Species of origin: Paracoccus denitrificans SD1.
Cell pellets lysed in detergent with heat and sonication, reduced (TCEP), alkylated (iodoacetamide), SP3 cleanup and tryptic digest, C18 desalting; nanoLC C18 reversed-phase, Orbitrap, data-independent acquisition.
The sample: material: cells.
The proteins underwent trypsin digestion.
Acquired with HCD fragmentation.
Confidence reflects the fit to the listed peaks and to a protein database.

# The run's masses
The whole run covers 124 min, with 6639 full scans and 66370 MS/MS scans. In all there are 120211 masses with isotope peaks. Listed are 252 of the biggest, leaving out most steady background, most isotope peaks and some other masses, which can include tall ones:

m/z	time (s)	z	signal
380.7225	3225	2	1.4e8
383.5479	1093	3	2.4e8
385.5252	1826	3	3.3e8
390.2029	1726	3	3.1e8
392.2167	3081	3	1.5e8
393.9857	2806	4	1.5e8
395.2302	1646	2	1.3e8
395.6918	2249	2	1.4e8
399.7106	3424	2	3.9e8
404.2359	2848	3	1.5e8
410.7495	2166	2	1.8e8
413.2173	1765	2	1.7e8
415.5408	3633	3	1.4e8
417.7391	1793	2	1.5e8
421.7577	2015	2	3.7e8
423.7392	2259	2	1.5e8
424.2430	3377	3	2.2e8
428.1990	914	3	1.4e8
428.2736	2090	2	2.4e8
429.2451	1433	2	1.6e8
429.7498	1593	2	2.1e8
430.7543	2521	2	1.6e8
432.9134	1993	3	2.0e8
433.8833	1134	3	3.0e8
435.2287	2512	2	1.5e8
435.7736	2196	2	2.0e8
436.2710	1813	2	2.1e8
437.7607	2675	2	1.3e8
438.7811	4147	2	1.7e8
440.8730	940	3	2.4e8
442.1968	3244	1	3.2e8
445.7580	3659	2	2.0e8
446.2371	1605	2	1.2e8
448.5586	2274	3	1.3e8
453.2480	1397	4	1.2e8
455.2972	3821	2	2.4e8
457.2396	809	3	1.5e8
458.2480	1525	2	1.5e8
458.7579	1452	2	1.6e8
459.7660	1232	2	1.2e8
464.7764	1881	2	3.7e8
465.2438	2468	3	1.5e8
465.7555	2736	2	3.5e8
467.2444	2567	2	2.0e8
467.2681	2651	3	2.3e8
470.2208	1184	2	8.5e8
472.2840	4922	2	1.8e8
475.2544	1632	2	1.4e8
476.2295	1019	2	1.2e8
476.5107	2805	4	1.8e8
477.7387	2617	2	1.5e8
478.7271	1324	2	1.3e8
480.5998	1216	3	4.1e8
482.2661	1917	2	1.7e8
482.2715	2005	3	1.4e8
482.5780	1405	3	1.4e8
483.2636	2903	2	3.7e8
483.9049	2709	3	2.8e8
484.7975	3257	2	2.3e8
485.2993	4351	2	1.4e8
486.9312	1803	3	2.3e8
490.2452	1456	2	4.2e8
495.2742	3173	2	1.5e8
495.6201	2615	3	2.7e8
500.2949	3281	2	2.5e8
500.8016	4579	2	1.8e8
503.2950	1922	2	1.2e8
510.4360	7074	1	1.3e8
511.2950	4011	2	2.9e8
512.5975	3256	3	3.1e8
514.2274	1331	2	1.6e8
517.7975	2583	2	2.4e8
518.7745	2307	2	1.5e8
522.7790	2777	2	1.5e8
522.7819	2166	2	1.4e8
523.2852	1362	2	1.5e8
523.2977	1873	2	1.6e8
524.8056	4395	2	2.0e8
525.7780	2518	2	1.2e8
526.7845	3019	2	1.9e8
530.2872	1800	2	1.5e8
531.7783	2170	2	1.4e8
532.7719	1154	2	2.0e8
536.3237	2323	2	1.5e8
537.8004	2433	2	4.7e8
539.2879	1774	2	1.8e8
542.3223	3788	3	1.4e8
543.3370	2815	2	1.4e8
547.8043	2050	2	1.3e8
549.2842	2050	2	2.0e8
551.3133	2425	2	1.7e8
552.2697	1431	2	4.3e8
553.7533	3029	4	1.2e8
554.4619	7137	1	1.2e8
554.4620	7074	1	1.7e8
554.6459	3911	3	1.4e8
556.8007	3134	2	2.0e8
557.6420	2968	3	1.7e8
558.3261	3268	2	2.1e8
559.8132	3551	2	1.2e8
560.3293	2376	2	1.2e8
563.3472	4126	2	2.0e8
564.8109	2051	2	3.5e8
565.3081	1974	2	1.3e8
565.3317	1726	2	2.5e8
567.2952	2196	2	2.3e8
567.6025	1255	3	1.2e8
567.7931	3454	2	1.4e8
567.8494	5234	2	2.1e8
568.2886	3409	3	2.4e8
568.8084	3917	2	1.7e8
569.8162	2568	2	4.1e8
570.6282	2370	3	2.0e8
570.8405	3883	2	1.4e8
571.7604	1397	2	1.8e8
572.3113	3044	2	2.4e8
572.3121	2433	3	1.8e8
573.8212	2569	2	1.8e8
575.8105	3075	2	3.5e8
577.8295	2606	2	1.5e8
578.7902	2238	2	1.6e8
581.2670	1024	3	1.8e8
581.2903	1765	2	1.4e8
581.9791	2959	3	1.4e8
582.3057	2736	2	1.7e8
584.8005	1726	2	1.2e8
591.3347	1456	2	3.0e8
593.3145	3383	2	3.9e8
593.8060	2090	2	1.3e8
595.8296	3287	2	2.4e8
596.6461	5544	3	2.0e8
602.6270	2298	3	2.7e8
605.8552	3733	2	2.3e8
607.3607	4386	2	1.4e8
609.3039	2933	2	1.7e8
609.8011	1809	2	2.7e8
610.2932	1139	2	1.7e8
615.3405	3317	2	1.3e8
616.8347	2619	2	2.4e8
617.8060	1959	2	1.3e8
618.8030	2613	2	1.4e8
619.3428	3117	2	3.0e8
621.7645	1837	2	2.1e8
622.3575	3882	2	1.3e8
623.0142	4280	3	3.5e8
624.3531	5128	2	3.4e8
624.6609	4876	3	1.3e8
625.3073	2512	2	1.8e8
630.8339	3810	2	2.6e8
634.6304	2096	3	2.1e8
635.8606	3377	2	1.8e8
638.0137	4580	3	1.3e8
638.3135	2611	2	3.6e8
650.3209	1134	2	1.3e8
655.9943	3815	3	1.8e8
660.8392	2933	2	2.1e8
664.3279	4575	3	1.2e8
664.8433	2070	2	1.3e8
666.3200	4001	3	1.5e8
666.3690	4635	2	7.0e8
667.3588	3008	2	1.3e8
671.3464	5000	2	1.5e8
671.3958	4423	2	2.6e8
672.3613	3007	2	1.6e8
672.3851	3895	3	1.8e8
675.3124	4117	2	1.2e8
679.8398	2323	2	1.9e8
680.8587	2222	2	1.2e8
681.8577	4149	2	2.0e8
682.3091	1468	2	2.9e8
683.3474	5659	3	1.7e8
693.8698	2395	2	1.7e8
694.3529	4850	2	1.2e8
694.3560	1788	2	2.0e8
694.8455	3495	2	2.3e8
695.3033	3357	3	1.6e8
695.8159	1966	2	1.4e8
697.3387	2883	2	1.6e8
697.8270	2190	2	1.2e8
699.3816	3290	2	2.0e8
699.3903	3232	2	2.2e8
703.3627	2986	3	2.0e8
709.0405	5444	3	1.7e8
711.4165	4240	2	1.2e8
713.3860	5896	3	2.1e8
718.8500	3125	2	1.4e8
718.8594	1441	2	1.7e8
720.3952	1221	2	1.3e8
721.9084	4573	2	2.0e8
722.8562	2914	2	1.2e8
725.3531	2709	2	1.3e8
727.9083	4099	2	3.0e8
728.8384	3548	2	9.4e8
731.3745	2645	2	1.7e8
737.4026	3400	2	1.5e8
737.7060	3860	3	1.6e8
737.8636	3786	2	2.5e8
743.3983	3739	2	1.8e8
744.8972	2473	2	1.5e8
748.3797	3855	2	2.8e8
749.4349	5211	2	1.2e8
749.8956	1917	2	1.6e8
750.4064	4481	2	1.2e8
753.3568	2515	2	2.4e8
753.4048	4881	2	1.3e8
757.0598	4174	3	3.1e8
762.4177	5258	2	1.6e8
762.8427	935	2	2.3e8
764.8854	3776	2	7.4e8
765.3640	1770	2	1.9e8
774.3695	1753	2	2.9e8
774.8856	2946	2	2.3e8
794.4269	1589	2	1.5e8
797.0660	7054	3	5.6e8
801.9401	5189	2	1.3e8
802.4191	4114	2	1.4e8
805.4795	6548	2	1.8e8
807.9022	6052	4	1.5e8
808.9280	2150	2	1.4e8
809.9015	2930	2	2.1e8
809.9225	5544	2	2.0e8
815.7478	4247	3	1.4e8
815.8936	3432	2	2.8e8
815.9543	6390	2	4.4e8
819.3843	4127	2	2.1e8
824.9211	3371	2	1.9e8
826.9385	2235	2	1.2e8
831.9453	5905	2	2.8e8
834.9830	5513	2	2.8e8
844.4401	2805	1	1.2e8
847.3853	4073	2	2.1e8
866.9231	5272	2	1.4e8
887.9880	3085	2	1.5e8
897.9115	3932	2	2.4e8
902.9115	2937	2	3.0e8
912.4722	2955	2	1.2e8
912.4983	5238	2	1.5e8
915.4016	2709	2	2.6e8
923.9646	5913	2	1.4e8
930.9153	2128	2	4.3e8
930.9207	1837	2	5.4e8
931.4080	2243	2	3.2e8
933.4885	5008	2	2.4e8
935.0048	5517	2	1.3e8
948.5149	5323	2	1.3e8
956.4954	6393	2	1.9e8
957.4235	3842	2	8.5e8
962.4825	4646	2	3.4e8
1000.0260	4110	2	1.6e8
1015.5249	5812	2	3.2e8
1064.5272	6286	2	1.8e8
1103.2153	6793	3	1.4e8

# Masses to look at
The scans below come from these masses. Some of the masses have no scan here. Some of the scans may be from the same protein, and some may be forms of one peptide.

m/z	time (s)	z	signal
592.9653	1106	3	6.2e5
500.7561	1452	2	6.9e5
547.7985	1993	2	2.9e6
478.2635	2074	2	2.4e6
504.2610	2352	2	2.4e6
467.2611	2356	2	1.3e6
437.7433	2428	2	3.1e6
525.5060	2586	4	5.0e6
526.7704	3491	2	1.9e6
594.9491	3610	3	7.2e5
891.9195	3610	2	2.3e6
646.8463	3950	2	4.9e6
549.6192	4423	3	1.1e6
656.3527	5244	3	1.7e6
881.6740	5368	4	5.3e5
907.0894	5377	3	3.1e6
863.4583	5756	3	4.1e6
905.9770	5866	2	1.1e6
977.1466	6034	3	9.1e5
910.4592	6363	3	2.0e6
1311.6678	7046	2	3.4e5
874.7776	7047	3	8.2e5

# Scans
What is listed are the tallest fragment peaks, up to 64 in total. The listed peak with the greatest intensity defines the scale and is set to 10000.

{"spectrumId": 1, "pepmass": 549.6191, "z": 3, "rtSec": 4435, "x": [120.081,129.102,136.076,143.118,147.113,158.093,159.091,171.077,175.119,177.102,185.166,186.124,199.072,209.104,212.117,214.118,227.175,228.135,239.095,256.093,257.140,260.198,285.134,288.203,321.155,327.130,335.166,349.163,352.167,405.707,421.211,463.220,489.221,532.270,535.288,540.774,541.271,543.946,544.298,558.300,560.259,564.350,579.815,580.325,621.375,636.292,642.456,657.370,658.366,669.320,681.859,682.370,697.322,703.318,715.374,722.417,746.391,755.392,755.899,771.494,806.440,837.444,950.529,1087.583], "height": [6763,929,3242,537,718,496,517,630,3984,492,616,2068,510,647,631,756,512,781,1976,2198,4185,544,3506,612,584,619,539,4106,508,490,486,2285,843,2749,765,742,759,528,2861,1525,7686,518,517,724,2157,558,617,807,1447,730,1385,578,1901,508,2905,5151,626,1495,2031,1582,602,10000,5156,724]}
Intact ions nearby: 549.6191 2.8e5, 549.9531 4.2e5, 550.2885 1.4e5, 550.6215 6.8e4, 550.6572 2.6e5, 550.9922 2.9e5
What it could be:
  HFGFAHLDTGLLYR (99%)
Annotation: 837.444 y_7; 560.259 b_5; 120.081 immonium F; 950.529 y_8; 722.417 y_6; 257.140 a_2; 349.163 b_6++; 175.119 y_1; 285.134 b_2; 136.076 immonium Y; 544.298 y_9++; 463.220 b_8++; 621.375 y_5; 755.899 y_13++ 13C; 697.322 b_6; 755.392 y_13++; 681.859 y_12++; 489.221 b_4; 535.288 y_9-H2O++; 669.320 a_6; 1087.583 y_9; 209.104 internal-AH; 746.391 y_13-H2O++; 321.155 y_2-NH3; 543.946 precursor-NH3+++; 564.350 y_4; 579.815 y_10++; 227.175 internal-LL; 352.167 internal-FGF; 158.093 y_1-NH3; 405.707 b_7++

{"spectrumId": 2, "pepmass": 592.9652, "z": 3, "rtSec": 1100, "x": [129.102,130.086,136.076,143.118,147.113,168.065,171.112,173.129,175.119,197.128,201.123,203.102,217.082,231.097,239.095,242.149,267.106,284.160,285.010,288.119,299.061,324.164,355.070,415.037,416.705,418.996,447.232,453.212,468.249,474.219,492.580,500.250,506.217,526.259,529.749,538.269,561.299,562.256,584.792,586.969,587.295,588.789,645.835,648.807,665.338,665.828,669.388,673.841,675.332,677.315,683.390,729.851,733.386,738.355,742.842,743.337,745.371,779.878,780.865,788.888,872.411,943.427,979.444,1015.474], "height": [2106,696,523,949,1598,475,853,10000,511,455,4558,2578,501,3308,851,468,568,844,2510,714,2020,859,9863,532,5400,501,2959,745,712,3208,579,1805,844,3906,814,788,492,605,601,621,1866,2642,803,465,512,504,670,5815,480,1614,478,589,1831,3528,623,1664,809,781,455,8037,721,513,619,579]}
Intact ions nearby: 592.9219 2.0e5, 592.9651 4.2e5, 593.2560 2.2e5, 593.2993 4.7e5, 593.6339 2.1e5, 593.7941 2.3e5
What it could be: unknown

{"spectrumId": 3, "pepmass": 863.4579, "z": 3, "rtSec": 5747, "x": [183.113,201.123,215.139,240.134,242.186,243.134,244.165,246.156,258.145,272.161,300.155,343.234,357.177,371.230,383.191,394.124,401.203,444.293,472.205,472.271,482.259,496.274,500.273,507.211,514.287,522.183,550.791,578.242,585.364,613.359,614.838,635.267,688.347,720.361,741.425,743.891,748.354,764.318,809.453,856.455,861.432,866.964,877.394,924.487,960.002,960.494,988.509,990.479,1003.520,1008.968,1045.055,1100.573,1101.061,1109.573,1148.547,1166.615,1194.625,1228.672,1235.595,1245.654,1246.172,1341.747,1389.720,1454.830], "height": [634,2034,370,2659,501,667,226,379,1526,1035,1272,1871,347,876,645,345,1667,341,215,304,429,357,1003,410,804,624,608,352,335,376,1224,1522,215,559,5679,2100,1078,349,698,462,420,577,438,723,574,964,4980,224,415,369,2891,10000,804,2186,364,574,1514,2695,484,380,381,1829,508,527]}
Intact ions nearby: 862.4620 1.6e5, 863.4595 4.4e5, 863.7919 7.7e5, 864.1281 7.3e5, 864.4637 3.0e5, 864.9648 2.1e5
What it could be:
  VTGLELGADDYIIKPFDPAEVVAR (99%)
Annotation: 1100.573 y_10; 988.509 y_18++; 1045.055 y_19++; 1228.672 y_11; 240.134 b_3-H2O; 1109.573 y_20++; 201.123 b_2; 343.234 a_4; 1341.747 y_12; 401.203 internal-TGLE; 258.145 b_3; 1194.625 y_22++; 300.155 internal-GLE; 614.838 y_11++; 272.161 internal-TGL; 500.273 b_5; 371.230 b_4; 1101.061 y_20-NH3++; 809.453 y_14++; 243.134 internal-LE; 183.113 b_2-H2O; 550.791 y_10++; 866.964 b_16++; 960.002 y_17++; 1454.830 y_13; 242.186 internal-IK; 482.259 b_5-H2O; 1003.520 y_9; 507.211 internal-DDYI; 246.156 y_2; 613.359 b_6; 215.139 internal-LE-CO; 496.274 internal-PAEVV; 357.177 internal-LGAD; 394.124 internal-DDY; 444.293 y_4; 585.364 a_6

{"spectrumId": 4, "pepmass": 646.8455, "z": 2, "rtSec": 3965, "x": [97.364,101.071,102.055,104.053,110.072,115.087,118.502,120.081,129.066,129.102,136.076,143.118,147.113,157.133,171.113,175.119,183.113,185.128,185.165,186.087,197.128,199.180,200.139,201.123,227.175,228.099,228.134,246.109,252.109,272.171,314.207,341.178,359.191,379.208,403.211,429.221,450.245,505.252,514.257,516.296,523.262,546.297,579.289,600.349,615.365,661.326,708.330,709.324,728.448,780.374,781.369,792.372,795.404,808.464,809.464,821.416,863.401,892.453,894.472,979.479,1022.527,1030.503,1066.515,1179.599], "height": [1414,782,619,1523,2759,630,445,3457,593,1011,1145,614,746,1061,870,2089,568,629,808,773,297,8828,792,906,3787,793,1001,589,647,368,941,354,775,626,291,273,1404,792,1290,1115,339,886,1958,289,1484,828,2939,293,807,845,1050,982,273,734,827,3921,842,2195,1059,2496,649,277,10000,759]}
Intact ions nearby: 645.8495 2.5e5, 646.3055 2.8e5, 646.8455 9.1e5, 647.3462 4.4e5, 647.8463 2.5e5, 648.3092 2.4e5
What it could be:
  LLSSALEEAGFR (99%)
Annotation: 1066.515 y_10; 199.180 a_2; 821.416 y_7; 227.175 b_2; 120.081 immonium F; 708.330 y_6; 979.479 y_9; 892.453 y_8; 175.119 y_1; 579.289 y_5; 450.245 y_4; 157.133 internal-AL-CO; 314.207 b_3; 201.123 internal-LS; 228.099 internal-SSA-H2O; 101.071 internal-AG-CO; 359.191 internal-LSSA; 1179.599 y_11; 185.128 internal-AL; 379.208 y_3; 102.055 immonium E; 129.066 internal-AG; 246.109 internal-SSA; 183.113 internal-LS-H2O

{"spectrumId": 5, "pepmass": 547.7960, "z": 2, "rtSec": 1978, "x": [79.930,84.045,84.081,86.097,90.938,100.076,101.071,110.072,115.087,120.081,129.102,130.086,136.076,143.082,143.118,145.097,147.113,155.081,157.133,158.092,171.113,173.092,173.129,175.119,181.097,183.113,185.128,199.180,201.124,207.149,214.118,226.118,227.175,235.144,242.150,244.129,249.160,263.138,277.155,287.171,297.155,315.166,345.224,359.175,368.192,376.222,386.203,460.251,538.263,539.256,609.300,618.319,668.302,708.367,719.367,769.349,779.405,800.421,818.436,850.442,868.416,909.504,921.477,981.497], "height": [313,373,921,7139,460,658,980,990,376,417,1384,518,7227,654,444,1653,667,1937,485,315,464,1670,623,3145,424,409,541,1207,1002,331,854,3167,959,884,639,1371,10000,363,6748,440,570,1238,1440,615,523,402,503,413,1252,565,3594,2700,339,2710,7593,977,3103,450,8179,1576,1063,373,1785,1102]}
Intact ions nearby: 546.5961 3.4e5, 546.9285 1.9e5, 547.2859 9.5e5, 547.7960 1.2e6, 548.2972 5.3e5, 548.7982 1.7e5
What it could be:
  LYVTASDAVR (99%)
Annotation: 249.160 a_2; 818.436 y_8; 719.367 y_7; 136.076 immonium Y; 86.097 immonium L/I; 277.155 b_2; 175.119 y_1; 618.319 y_6; 345.224 y_3; 981.497 y_9; 201.124 internal-VT; 235.144 internal-YV-CO; 173.129 internal-VT-CO; 171.113 internal-AV; 800.421 y_8-H2O; 143.118 internal-AV-CO; 460.251 y_4; 183.113 internal-VT-H2O; 376.222 b_3; 263.138 internal-YV; 158.092 y_1-NH3
Further peaks fit a co-eluting peptide: ATAAAVASFER (2+), giving 173.092 b_2; 244.129 b_3; 315.166 b_4; 386.203 b_5; 538.263 y_4; 609.300 y_5; 708.367 y_6; 779.405 y_7; 850.442 y_8; 921.477 y_9

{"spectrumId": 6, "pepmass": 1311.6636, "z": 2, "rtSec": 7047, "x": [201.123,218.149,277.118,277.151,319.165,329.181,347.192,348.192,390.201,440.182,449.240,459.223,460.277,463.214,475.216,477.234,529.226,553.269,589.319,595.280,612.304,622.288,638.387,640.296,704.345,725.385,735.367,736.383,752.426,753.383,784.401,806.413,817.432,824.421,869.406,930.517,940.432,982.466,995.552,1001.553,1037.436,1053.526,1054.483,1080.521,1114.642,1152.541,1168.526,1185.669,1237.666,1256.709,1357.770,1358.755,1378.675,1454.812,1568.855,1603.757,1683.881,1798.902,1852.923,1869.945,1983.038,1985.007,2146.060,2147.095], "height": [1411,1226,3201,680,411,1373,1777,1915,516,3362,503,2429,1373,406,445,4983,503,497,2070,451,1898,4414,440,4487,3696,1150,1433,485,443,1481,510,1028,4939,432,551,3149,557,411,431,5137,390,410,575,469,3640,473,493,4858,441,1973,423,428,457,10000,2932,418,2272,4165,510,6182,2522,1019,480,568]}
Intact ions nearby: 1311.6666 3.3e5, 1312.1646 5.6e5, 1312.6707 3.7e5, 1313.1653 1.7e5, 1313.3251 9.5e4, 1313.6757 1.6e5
What it could be:
  SIFEYIADDNPTAALALLDEIEAK (99%)
Annotation: 1454.812 y_14; 1869.945 y_18; 1001.553 y_9; 477.234 b_4; 817.432 y_7; 1185.669 y_11; 640.296 b_5; 622.288 b_5-H2O; 1798.902 y_17; 704.345 y_6; 1114.642 y_10; 440.182 internal-FEY; 277.118 internal-FE; 930.517 y_8; 1568.855 y_15; 1983.038 y_19; 459.223 b_4-H2O; 1683.881 y_16; 589.319 y_5; 1256.709 y_12; 348.192 b_3; 612.304 a_5; 347.192 y_3; 753.383 b_6; 735.367 b_6-H2O; 201.123 b_2; 329.181 y_3-H2O; 460.277 y_4; 218.149 y_2; 725.385 a_6; 806.413 b_7-H2O; 1054.483 b_9; 390.201 internal-IFE; 1852.923 y_18-NH3; 449.240 a_4; 553.269 internal-IFEY; 1168.526 b_10; 824.421 b_7; 1357.770 y_13; 1603.757 b_15-H2O

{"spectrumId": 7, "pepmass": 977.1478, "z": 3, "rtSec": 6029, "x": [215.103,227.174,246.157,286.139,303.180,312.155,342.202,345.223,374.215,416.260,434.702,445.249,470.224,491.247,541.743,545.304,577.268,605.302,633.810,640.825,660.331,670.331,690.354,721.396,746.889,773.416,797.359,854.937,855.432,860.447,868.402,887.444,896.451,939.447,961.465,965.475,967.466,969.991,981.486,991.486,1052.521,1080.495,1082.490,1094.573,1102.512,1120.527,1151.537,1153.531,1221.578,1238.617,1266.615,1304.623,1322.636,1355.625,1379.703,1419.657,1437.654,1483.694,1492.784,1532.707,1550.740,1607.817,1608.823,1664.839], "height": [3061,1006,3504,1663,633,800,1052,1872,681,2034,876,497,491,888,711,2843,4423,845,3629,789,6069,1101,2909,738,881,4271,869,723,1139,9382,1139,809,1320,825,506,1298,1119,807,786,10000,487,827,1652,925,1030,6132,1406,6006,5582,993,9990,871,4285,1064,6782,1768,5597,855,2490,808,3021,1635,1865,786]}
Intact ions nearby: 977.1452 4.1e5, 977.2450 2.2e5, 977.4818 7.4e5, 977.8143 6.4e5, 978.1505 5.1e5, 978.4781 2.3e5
What it could be:
  DVAPMRPAEDALLLDTTEMSIDEAVAR (99%)
Annotation: 991.486 y_9; 1266.615 b_12; 860.447 y_8; 1379.703 b_13; 1120.527 y_10; 660.331 y_6; 1153.531 b_11; 1437.654 y_13; 1221.578 y_11; 577.268 b_11++; 1322.636 y_12; 773.416 y_7; 633.810 b_12++; 246.157 y_2; 215.103 b_2; 1550.740 y_14; 690.354 b_13++; 545.304 y_5; 1492.784 b_14; 416.260 y_4; 345.223 y_3; 1608.823 b_15 13C; 1419.657 y_13-H2O; 286.139 b_3; 1082.490 b_10; 1607.817 b_15; 896.451 b_17-H2O++; 855.432 b_16++ 13C; 967.466 b_9; 670.331 b_6; 342.202 internal-LLD; 1102.512 y_10-H2O; 227.174 internal-LL; 1238.617 a_12; 746.889 b_14++; 1304.623 y_12-H2O; 1532.707 y_14-H2O; 969.991 b_18++; 854.937 b_16++; 541.743 b_10++; 961.465 b_18-NH3++

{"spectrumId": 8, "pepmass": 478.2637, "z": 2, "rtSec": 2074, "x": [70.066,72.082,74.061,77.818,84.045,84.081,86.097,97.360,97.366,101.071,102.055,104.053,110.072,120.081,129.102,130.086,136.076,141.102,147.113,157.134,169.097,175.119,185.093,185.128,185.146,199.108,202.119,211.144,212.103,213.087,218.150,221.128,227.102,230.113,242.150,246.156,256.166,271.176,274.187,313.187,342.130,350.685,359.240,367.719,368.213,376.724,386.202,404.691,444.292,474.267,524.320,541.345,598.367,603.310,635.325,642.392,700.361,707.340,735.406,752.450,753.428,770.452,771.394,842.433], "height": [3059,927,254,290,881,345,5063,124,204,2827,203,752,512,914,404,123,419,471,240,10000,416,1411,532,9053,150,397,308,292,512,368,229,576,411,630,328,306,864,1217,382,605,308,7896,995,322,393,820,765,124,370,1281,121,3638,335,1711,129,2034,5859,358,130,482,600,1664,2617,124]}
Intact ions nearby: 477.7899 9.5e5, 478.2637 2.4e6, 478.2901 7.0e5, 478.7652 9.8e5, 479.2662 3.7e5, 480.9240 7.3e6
What it could be:
  ALAPEDLAR (99%)
Annotation: 157.134 a_2; 185.128 b_2; 350.685 y_6++; 700.361 y_6; 86.097 immonium L/I; 70.066 immonium P; 771.394 y_7; 603.310 y_5; 175.119 y_1; 474.267 y_4; 359.240 y_3; 84.045 immonium E-H2O; 256.166 b_3; 386.202 y_7++; 141.102 internal-AP-CO; 169.097 internal-AP; 227.102 internal-PE; 199.108 internal-PE-CO; 342.130 internal-PED; 246.156 y_2; 102.055 immonium E
Further peaks fit a co-eluting peptide: ALQTPGIVR (2+), giving 274.187 y_2; 313.187 b_3; 444.292 y_4; 541.345 y_5; 642.392 y_6; 770.452 y_7

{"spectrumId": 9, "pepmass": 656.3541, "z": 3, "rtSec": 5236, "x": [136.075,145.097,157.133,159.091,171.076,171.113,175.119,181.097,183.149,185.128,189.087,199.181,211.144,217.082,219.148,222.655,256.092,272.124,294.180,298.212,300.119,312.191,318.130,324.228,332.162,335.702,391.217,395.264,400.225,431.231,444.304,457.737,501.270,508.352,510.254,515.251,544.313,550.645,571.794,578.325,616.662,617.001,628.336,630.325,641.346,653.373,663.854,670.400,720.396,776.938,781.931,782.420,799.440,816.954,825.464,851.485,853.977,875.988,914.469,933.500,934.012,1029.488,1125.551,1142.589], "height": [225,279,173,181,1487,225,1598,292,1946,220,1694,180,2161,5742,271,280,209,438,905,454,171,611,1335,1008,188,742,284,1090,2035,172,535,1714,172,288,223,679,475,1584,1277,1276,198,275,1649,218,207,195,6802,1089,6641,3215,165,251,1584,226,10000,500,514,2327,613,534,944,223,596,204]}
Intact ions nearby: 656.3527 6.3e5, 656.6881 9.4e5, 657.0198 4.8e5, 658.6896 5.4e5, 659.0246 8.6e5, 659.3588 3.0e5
What it could be:
  TDTPLIAILDDEPEIRR (99%)
Annotation: 825.464 b_8; 663.854 y_11++; 720.396 y_12++; 217.082 b_2; 776.938 y_13++; 875.988 y_15++; 211.144 internal-PL; 400.225 y_6++; 183.149 internal-PL-CO; 457.737 y_7++; 189.087 a_2; 628.336 y_10++; 175.119 y_1; 550.645 y_14+++; 799.440 y_6; 318.130 b_3; 571.794 y_9++; 395.264 internal-PLIA; 670.400 y_5; 324.228 internal-PLI; 294.180 internal-TPL-H2O; 335.702 y_5++; 515.251 y_8++; 914.469 y_7; 312.191 internal-TPL; 1125.551 y_9-NH3; 444.304 y_3; 933.500 y_16++; 298.212 internal-LIA; 508.352 internal-PLIAI; 391.217 y_6-H2O++; 222.655 y_3++; 782.420 y_6-NH3; 816.954 y_14-NH3++; 510.254 b_5-H2O; 1029.488 y_8; 185.128 internal-IA; 641.346 b_6; 1142.589 y_9; 653.373 y_5-NH3; 157.133 internal-IA-CO; 300.119 b_3-H2O

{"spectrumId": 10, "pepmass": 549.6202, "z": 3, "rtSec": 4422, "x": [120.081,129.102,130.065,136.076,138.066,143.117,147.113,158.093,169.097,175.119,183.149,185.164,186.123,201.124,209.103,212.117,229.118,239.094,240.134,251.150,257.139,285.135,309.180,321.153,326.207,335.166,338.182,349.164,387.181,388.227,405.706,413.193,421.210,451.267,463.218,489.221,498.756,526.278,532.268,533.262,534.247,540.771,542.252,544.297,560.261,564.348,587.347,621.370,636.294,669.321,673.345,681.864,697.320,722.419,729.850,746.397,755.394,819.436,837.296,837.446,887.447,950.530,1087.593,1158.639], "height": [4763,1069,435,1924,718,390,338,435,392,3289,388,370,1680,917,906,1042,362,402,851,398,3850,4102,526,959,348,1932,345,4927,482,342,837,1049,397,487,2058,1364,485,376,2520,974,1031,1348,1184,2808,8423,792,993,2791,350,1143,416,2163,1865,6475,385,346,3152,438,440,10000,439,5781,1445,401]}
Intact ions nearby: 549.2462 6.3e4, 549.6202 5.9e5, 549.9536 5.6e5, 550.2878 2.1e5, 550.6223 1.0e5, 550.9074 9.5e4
The same precursor as scan 1 and at about the same time. The peaks in common include scan 1's y_5, y_6, y_7, y_8, y_9, y_9++, y_12++ and y_13++.
What it could be:
  HFGFAHLDTGLLYR (99%)
Annotation: 837.446 y_7; 560.261 b_5; 722.419 y_6; 950.530 y_8; 349.164 b_6++; 120.081 immonium F; 285.135 b_2; 257.139 a_2; 175.119 y_1; 755.394 y_13++; 544.297 y_9++; 621.370 y_5; 532.268 a_5; 681.864 y_12++; 463.218 b_8++; 136.076 immonium Y; 697.320 b_6; 1087.593 y_9; 489.221 b_4; 542.252 b_10++; 669.321 a_6; 413.193 internal-GFAH; 321.153 y_2-NH3; 201.124 internal-LD-CO; 209.103 internal-AH; 405.706 b_7++; 564.348 y_4; 451.267 y_3; 819.436 y_7-H2O; 158.093 y_1-NH3; 673.345 y_12-NH3++; 1158.639 y_10; 251.150 internal-HL; 229.118 internal-LD; 746.397 y_13-H2O++; 338.182 y_2

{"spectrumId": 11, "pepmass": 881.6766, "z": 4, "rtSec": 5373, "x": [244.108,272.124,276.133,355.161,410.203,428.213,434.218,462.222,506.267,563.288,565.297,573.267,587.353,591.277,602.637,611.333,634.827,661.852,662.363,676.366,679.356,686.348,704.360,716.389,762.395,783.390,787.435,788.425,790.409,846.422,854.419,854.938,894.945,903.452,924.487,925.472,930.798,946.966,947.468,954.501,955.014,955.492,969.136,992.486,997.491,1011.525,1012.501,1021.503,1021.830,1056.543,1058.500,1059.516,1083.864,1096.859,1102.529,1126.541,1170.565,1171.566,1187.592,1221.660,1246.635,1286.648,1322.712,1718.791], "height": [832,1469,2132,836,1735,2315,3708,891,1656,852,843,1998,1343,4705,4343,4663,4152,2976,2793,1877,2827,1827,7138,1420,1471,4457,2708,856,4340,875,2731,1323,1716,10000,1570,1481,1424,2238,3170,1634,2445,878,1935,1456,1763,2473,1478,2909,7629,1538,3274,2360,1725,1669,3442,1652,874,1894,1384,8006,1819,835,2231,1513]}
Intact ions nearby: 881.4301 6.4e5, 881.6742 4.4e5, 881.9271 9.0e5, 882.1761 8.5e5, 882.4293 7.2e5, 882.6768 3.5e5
What it could be:
  FAGWSADFDRYTLTSPEGAETPISHAEAEVLR (99%)
Annotation: 903.452 y_17++; 1221.660 y_11; 1021.830 y_28+++ 13C; 611.333 y_11++; 602.637 y_17+++; 790.409 y_15++; 434.218 a_4; 1102.529 y_30+++; 947.468 y_18++ 13C; 661.852 y_12++; 1021.503 y_28+++; 787.435 y_7; 1011.525 y_9; 946.966 y_18++; 1322.712 y_12; 276.133 b_3; 997.491 y_19++; 894.945 y_17-NH3++; 506.267 y_9++; 924.487 y_8; 1718.791 b_15; 272.124 internal-AEA; 992.486 y_27+++; 716.389 y_6; 587.353 y_5; 854.938 y_16++; 462.222 b_4; 846.422 y_16-NH3++; 355.161 internal-PEGA; 244.108 internal-GW
Further peaks fit a co-eluting peptide: EGGALYLPVAESVAEAAD (2+), giving 428.213 b_5; 591.277 b_6; 704.360 b_7; 1058.500 y_11; 1187.592 b_12

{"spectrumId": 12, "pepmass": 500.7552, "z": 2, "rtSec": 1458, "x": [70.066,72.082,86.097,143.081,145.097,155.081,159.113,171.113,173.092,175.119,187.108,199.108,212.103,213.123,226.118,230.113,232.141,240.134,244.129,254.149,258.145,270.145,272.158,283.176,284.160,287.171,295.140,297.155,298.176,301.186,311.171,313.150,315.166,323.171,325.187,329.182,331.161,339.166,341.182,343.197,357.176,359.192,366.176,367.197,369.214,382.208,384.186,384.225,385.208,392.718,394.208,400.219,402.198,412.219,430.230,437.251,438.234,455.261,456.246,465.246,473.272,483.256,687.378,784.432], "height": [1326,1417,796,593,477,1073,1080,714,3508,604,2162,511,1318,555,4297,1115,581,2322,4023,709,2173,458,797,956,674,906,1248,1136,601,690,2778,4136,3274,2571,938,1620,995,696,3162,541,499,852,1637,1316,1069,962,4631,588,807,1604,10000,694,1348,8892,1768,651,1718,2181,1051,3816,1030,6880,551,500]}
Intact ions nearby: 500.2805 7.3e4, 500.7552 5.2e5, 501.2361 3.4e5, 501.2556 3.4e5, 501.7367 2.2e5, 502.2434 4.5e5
What it could be:
  SEPGAVLDGR (90%)
Annotation: 392.718 y_8++; 72.082 immonium V; 70.066 immonium P; 86.097 immonium L/I; 175.119 y_1; 232.141 y_2; 687.378 y_7; 784.432 y_8

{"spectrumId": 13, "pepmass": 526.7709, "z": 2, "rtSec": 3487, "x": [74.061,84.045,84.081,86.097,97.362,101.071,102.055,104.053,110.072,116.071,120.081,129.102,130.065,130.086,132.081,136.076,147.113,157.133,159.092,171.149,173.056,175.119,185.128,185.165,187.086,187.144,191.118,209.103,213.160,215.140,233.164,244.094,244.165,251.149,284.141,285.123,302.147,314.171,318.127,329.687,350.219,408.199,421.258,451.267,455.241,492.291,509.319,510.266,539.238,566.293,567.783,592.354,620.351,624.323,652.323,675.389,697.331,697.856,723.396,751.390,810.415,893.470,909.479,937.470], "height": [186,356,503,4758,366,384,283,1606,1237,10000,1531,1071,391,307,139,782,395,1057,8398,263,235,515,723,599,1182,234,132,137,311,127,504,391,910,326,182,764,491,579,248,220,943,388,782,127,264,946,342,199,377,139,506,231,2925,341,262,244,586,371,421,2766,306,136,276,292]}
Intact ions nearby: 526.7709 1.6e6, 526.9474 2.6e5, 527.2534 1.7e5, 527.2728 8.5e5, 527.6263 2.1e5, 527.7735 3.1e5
What it could be:
  VLHAAQMWP (99%)
Annotation: 116.071 y_1; 159.092 immonium W; 86.097 immonium L/I; 620.351 b_6; 751.390 b_7; 104.053 immonium M; 110.072 immonium H; 492.291 b_5; 350.219 b_3; 421.258 b_4; 185.165 a_2; 302.147 y_2; 723.396 a_7; 408.199 internal-HAAQ; 101.071 immonium Q; 84.045 immonium Q-NH3; 251.149 internal-LH; 213.160 b_2; 937.470 b_8; 909.479 a_8; 318.127 internal-MW; 592.354 a_6; 284.141 y_2-H2O; 209.103 internal-HA

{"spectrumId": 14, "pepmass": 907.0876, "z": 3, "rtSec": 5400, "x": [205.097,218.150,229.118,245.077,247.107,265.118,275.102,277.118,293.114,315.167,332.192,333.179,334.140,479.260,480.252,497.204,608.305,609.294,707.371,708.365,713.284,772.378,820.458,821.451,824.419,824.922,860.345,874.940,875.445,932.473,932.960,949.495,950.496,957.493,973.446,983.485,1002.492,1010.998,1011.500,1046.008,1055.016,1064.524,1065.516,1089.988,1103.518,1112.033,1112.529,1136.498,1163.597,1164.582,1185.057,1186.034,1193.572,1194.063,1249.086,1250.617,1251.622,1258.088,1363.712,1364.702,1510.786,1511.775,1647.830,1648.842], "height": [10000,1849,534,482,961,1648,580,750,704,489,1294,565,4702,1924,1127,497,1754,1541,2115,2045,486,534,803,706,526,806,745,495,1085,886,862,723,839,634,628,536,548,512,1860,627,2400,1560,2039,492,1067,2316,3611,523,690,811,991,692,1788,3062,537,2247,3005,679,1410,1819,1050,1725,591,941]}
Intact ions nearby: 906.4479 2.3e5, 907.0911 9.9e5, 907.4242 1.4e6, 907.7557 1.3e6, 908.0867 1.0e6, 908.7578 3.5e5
What it could be: no confident match

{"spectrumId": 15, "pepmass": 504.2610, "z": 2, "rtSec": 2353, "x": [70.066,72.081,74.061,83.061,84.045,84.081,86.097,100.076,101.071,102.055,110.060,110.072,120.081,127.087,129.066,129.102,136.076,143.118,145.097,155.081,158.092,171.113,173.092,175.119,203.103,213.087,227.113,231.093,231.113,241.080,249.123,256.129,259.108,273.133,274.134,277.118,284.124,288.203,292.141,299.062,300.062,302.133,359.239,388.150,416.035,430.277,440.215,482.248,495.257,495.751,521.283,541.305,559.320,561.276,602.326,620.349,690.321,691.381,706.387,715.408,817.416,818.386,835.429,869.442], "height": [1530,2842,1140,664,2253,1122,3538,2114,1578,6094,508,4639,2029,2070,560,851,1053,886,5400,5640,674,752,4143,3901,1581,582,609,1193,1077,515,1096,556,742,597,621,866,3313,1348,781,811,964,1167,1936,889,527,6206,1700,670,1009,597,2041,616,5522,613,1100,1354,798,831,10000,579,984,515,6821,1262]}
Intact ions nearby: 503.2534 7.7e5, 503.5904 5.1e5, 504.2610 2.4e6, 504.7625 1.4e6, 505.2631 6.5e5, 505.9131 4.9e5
What it could be:
  ATEFEAALR (99%)
Annotation: 706.387 y_6; 835.429 y_7; 430.277 y_4; 102.055 immonium E; 155.081 b_2-H2O; 559.320 y_5; 145.097 a_2; 173.092 b_2; 175.119 y_1; 86.097 immonium L/I; 284.124 b_3-H2O; 84.045 immonium E-H2O; 120.081 immonium F; 359.239 y_3; 288.203 y_2; 302.133 b_3; 74.061 immonium T; 249.123 internal-EF-CO; 495.257 precursor-H2O++; 817.416 y_7-H2O; 277.118 internal-EF; 259.108 internal-EF-H2O; 158.092 y_1-NH3; 541.305 y_5-H2O; 495.751 precursor-NH3++

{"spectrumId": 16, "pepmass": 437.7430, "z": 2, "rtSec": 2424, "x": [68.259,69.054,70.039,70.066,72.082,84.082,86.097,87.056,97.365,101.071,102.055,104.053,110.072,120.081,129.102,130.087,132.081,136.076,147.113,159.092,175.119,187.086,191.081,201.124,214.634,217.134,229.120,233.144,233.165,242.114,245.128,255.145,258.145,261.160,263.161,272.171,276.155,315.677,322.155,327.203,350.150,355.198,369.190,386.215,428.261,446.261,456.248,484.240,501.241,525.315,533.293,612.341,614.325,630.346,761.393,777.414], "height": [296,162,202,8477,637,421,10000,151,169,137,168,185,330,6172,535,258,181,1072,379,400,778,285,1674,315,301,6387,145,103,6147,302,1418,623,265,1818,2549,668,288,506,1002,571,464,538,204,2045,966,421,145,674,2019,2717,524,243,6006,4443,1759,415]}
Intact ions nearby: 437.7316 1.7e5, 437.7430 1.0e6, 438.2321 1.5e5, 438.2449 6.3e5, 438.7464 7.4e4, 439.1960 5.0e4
What it could be:
  LFLDNPR (99%)
Annotation: 86.097 immonium L/I; 70.066 immonium P; 120.081 immonium F; 233.165 a_2; 614.325 y_5; 386.215 y_3; 501.241 y_4; 261.160 b_2; 761.393 y_6; 175.119 y_1; 272.171 y_2; 255.145 y_2-NH3; 201.124 internal-LD-CO; 369.190 y_3-NH3; 87.056 immonium N; 229.120 internal-LD

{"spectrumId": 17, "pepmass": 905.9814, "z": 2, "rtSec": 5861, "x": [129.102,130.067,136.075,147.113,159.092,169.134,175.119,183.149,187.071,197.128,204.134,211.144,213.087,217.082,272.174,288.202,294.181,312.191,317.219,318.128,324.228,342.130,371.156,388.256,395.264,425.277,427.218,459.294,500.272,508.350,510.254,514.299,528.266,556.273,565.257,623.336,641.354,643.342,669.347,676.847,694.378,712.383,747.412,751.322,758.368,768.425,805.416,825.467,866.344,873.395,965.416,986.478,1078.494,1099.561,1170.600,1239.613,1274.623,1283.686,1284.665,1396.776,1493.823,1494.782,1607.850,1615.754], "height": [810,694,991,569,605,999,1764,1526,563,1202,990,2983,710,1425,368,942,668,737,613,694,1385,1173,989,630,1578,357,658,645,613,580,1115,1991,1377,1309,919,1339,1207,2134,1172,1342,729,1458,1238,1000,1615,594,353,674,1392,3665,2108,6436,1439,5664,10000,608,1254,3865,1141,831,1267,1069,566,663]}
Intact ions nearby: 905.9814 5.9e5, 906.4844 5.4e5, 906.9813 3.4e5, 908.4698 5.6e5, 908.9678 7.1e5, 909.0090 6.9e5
Relative to scan 9, this peptide measures about 156.09 Da lighter. The peaks in common include that scan's b_2, b_3, b_6, b_8 and y_1. Shifted by that mass: that scan's y_5 to 514.299 (y_4 here), y_6 to 643.342 (y_5 here), y_7 to 758.368 (y_6 here), y_8 to 873.395 (y_7 here), y_9 to 986.478 (y_8 here).
What it could be:
  TDTPLIAILDDEPEIR (90%)
Annotation: 1170.600 y_10; 986.478 y_8; 1099.561 y_9; 1283.686 y_11; 873.395 y_7; 211.144 internal-PL; 643.342 y_5; 514.299 y_4; 175.119 y_1; 758.368 y_6; 395.264 internal-PLIA; 183.149 internal-PL-CO; 712.383 b_7; 217.082 b_2; 324.228 internal-PLI; 528.266 b_5; 623.336 b_6-H2O; 1493.823 y_13; 747.412 y_13++; 641.354 b_6; 342.130 internal-DEP; 510.254 b_5-H2O; 288.202 y_2; 1396.776 y_12; 312.191 internal-TPL; 694.378 b_7-H2O; 318.128 b_3; 825.467 b_8; 294.181 internal-TPL-H2O; 427.218 internal-DTPL; 500.272 a_5; 508.350 internal-PLIAI; 425.277 internal-TPLI

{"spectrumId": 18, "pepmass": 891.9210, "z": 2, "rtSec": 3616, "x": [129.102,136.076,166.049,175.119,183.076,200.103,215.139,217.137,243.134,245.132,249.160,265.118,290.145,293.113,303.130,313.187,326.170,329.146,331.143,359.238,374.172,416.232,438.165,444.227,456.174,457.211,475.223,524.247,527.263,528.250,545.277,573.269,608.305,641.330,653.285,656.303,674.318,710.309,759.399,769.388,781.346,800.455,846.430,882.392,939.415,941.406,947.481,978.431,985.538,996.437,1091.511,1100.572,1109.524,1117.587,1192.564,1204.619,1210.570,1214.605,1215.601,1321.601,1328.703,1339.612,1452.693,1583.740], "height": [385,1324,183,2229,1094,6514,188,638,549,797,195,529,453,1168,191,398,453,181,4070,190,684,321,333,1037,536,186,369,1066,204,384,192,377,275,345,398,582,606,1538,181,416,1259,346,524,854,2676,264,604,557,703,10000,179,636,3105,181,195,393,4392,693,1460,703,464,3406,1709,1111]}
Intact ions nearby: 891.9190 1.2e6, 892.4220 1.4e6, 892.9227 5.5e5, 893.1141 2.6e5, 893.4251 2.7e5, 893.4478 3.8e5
What it could be:
  AQMLETLGGTAGESFDR (99%)
Annotation: 996.437 y_10; 200.103 b_2; 1210.570 y_12; 331.143 b_3; 1339.612 y_13; 1109.524 y_11; 939.415 y_9; 175.119 y_1; 1452.693 y_14; 710.309 y_6; 781.346 y_7; 1583.740 y_15; 183.076 b_2-NH3; 524.247 y_4; 444.227 b_4; 882.392 y_8; 245.132 internal-ML; 1321.601 y_13-H2O; 374.172 internal-MLE; 217.137 internal-ML-CO; 674.318 b_6; 656.303 b_6-H2O; 978.431 y_10-H2O; 243.134 internal-LE; 290.145 y_2; 769.388 b_7-H2O; 653.285 y_5; 573.269 b_5; 475.223 internal-MLET; 416.232 a_4; 1192.564 y_12-H2O; 545.277 a_5; 215.139 internal-TL; 1091.511 y_11-H2O
Further peaks fit a co-eluting peptide: EYYINDGGAQVDVLAR (2+), giving 293.113 b_2; 359.238 y_3; 456.174 b_3; 985.538 y_10; 1100.572 y_11; 1214.605 y_12

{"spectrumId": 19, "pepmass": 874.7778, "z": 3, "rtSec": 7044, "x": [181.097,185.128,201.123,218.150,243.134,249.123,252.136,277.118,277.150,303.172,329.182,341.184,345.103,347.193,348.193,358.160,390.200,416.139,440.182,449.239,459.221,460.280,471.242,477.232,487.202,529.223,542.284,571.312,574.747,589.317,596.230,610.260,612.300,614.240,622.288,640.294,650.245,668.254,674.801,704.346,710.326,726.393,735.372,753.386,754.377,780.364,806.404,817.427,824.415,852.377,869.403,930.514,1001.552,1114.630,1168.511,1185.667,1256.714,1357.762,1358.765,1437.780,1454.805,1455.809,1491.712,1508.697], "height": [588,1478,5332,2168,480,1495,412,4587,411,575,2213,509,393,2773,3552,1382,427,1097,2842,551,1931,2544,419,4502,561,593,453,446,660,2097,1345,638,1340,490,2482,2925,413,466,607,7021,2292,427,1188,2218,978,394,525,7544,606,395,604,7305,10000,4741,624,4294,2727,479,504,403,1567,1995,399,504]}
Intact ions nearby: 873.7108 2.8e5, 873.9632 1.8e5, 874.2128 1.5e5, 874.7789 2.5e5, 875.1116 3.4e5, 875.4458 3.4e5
Same neutral mass as scan 6, at another charge and at about the same time. The peaks in common include scan 6's y_7, y_8, y_9, y_10, y_11, y_12, y_13 and y_14.
What it could be:
  SIFEYIADDNPTAALALLDEIEAK (99%)
Annotation: 1001.552 y_9; 817.427 y_7; 930.514 y_8; 704.346 y_6; 201.123 b_2; 1114.630 y_10; 277.118 internal-FE; 477.232 b_4; 1185.667 y_11; 348.193 b_3; 640.294 b_5; 440.182 internal-FEY; 347.193 y_3; 1256.714 y_12; 460.280 y_4; 622.288 b_5-H2O; 753.386 b_6; 329.182 y_3-H2O; 218.150 y_2; 589.317 y_5; 1455.809 y_14 13C; 459.221 b_4-H2O; 1454.805 y_14; 249.123 internal-FE-CO; 185.128 internal-IA; 358.160 internal-LDE; 612.300 a_5; 735.372 b_6-H2O; 416.139 internal-ADDN; 1168.511 b_10; 824.415 b_7; 487.202 internal-DEIE; 449.239 a_4; 806.404 b_7-H2O; 341.184 internal-PTAA; 1358.765 y_13 13C; 1508.697 b_14; 243.134 internal-EI; 1357.762 y_13; 571.312 y_5-H2O; 390.200 internal-IFE; 471.242 internal-LLDE; 1437.780 y_14-NH3; 345.103 internal-DDN

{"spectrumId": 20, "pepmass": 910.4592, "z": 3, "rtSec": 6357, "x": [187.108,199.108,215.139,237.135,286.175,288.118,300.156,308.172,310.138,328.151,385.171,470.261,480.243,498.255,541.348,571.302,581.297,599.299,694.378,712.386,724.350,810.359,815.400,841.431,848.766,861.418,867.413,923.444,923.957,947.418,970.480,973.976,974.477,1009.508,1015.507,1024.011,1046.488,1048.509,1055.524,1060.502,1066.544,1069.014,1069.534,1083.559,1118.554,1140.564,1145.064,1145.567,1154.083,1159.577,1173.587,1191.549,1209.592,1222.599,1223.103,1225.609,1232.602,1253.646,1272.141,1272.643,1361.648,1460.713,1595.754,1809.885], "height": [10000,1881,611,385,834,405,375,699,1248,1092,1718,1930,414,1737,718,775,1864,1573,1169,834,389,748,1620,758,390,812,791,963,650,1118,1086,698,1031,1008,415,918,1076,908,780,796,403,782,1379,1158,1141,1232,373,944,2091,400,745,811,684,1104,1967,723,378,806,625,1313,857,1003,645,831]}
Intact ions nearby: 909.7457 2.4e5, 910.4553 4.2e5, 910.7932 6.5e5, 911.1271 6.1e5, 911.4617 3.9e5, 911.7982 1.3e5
What it could be: unknown

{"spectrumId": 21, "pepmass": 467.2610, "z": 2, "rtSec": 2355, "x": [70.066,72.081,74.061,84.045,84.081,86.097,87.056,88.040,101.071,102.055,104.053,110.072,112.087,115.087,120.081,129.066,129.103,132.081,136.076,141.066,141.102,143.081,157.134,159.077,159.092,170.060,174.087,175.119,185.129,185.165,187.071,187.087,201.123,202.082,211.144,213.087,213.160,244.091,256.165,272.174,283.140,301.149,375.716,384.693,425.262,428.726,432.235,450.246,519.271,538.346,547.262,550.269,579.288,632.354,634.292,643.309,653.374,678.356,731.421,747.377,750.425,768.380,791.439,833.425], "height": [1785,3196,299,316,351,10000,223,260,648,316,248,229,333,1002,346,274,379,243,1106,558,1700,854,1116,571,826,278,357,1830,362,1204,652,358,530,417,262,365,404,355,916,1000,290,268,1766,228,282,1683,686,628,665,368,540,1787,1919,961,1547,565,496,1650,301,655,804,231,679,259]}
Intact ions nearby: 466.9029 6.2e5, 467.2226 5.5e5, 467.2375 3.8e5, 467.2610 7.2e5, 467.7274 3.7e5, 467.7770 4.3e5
What it could be:
  AALVEFQR (99%)
Annotation: 86.097 immonium L/I; 72.081 immonium V; 579.288 y_4; 175.119 y_1; 678.356 y_5; 185.165 internal-LV-CO; 157.134 internal-AL-CO; 115.087 a_2; 256.165 b_3; 143.081 b_2; 791.439 y_6; 101.071 immonium Q; 450.246 y_3; 213.160 internal-LV; 185.129 internal-AL; 120.081 immonium F; 112.087 immonium R-NH3; 84.045 immonium E-H2O; 102.055 immonium E
Further peaks fit a co-eluting peptide: ADLSDWAR (2+), giving 187.071 b_2; 432.235 y_3; 547.262 y_4; 634.292 y_5; 747.377 y_6

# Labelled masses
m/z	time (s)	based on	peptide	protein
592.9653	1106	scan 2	not assigned	-
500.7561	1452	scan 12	SEPGAVLDGR	cmk
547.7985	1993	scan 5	LYVTASDAVR	cmk
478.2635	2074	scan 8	ALAPEDLAR	cmk
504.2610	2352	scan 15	ATEFEAALR	Two component transcriptional regulator, winged helix family (A1AY19)
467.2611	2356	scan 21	AALVEFQR	cmk
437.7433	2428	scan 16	LFLDNPR	Two component transcriptional regulator, winged helix family (A1AY19)
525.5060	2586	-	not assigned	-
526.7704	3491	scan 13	VLHAAQMWP	Addiction module toxin, RelE/StbE family (A1B816)
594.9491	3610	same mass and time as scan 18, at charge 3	AQMLETLGGTAGESFDR	Two component transcriptional regulator, winged helix family (A1AY19)
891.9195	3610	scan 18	AQMLETLGGTAGESFDR	Two component transcriptional regulator, winged helix family (A1AY19)
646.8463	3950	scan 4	LLSSALEEAGFR	Two component transcriptional regulator, winged helix family (A1AY19)
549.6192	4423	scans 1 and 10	HFGFAHLDTGLLYR	cmk
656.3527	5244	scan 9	TDTPLIAILDDEPEIRR	Two component transcriptional regulator, winged helix family (A1AY19)
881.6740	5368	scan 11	FAGWSADFDRYTLTSPEGAETPISHAEAEVLR	Two component transcriptional regulator, winged helix family (A1AY19)
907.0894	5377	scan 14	not assigned	-
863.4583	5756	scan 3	VTGLELGADDYIIKPFDPAEVVAR	Two component transcriptional regulator, winged helix family (A1AY19)
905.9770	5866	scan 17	TDTPLIAILDDEPEIR	Two component transcriptional regulator, winged helix family (A1AY19)
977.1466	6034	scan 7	DVAPMRPAEDALLLDTTEMSIDEAVAR	cmk
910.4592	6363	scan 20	not assigned	-
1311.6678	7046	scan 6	SIFEYIADDNPTAALALLDEIEAK	Addiction module toxin, RelE/StbE family (A1B816)
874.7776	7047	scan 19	SIFEYIADDNPTAALALLDEIEAK	Addiction module toxin, RelE/StbE family (A1B816)

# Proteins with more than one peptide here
- Scans 1, 5, 7, 8, 10, 12 and 21: 6 peptides of Cytidylate kinase (cmk, A1B8K6). These scans cover residues 25-38, 53-61, 84-91, 96-105, 119-128 and 158-184 of its 194 residues.
- Scans 3, 4, 9, 11, 15, 16, 17 and 18: 8 peptides of Two component transcriptional regulator, winged helix family (Pden_0046, A1AY19). These scans cover residues 2-30, 37-45, 91-114, 135-173 and 179-195 of its 233 residues.
- Scans 6, 13 and 19: 2 peptides of Addiction module toxin, RelE/StbE family (Pden_3592, A1B816). These scans cover residues 16-39 and 83-91 of its 91 residues.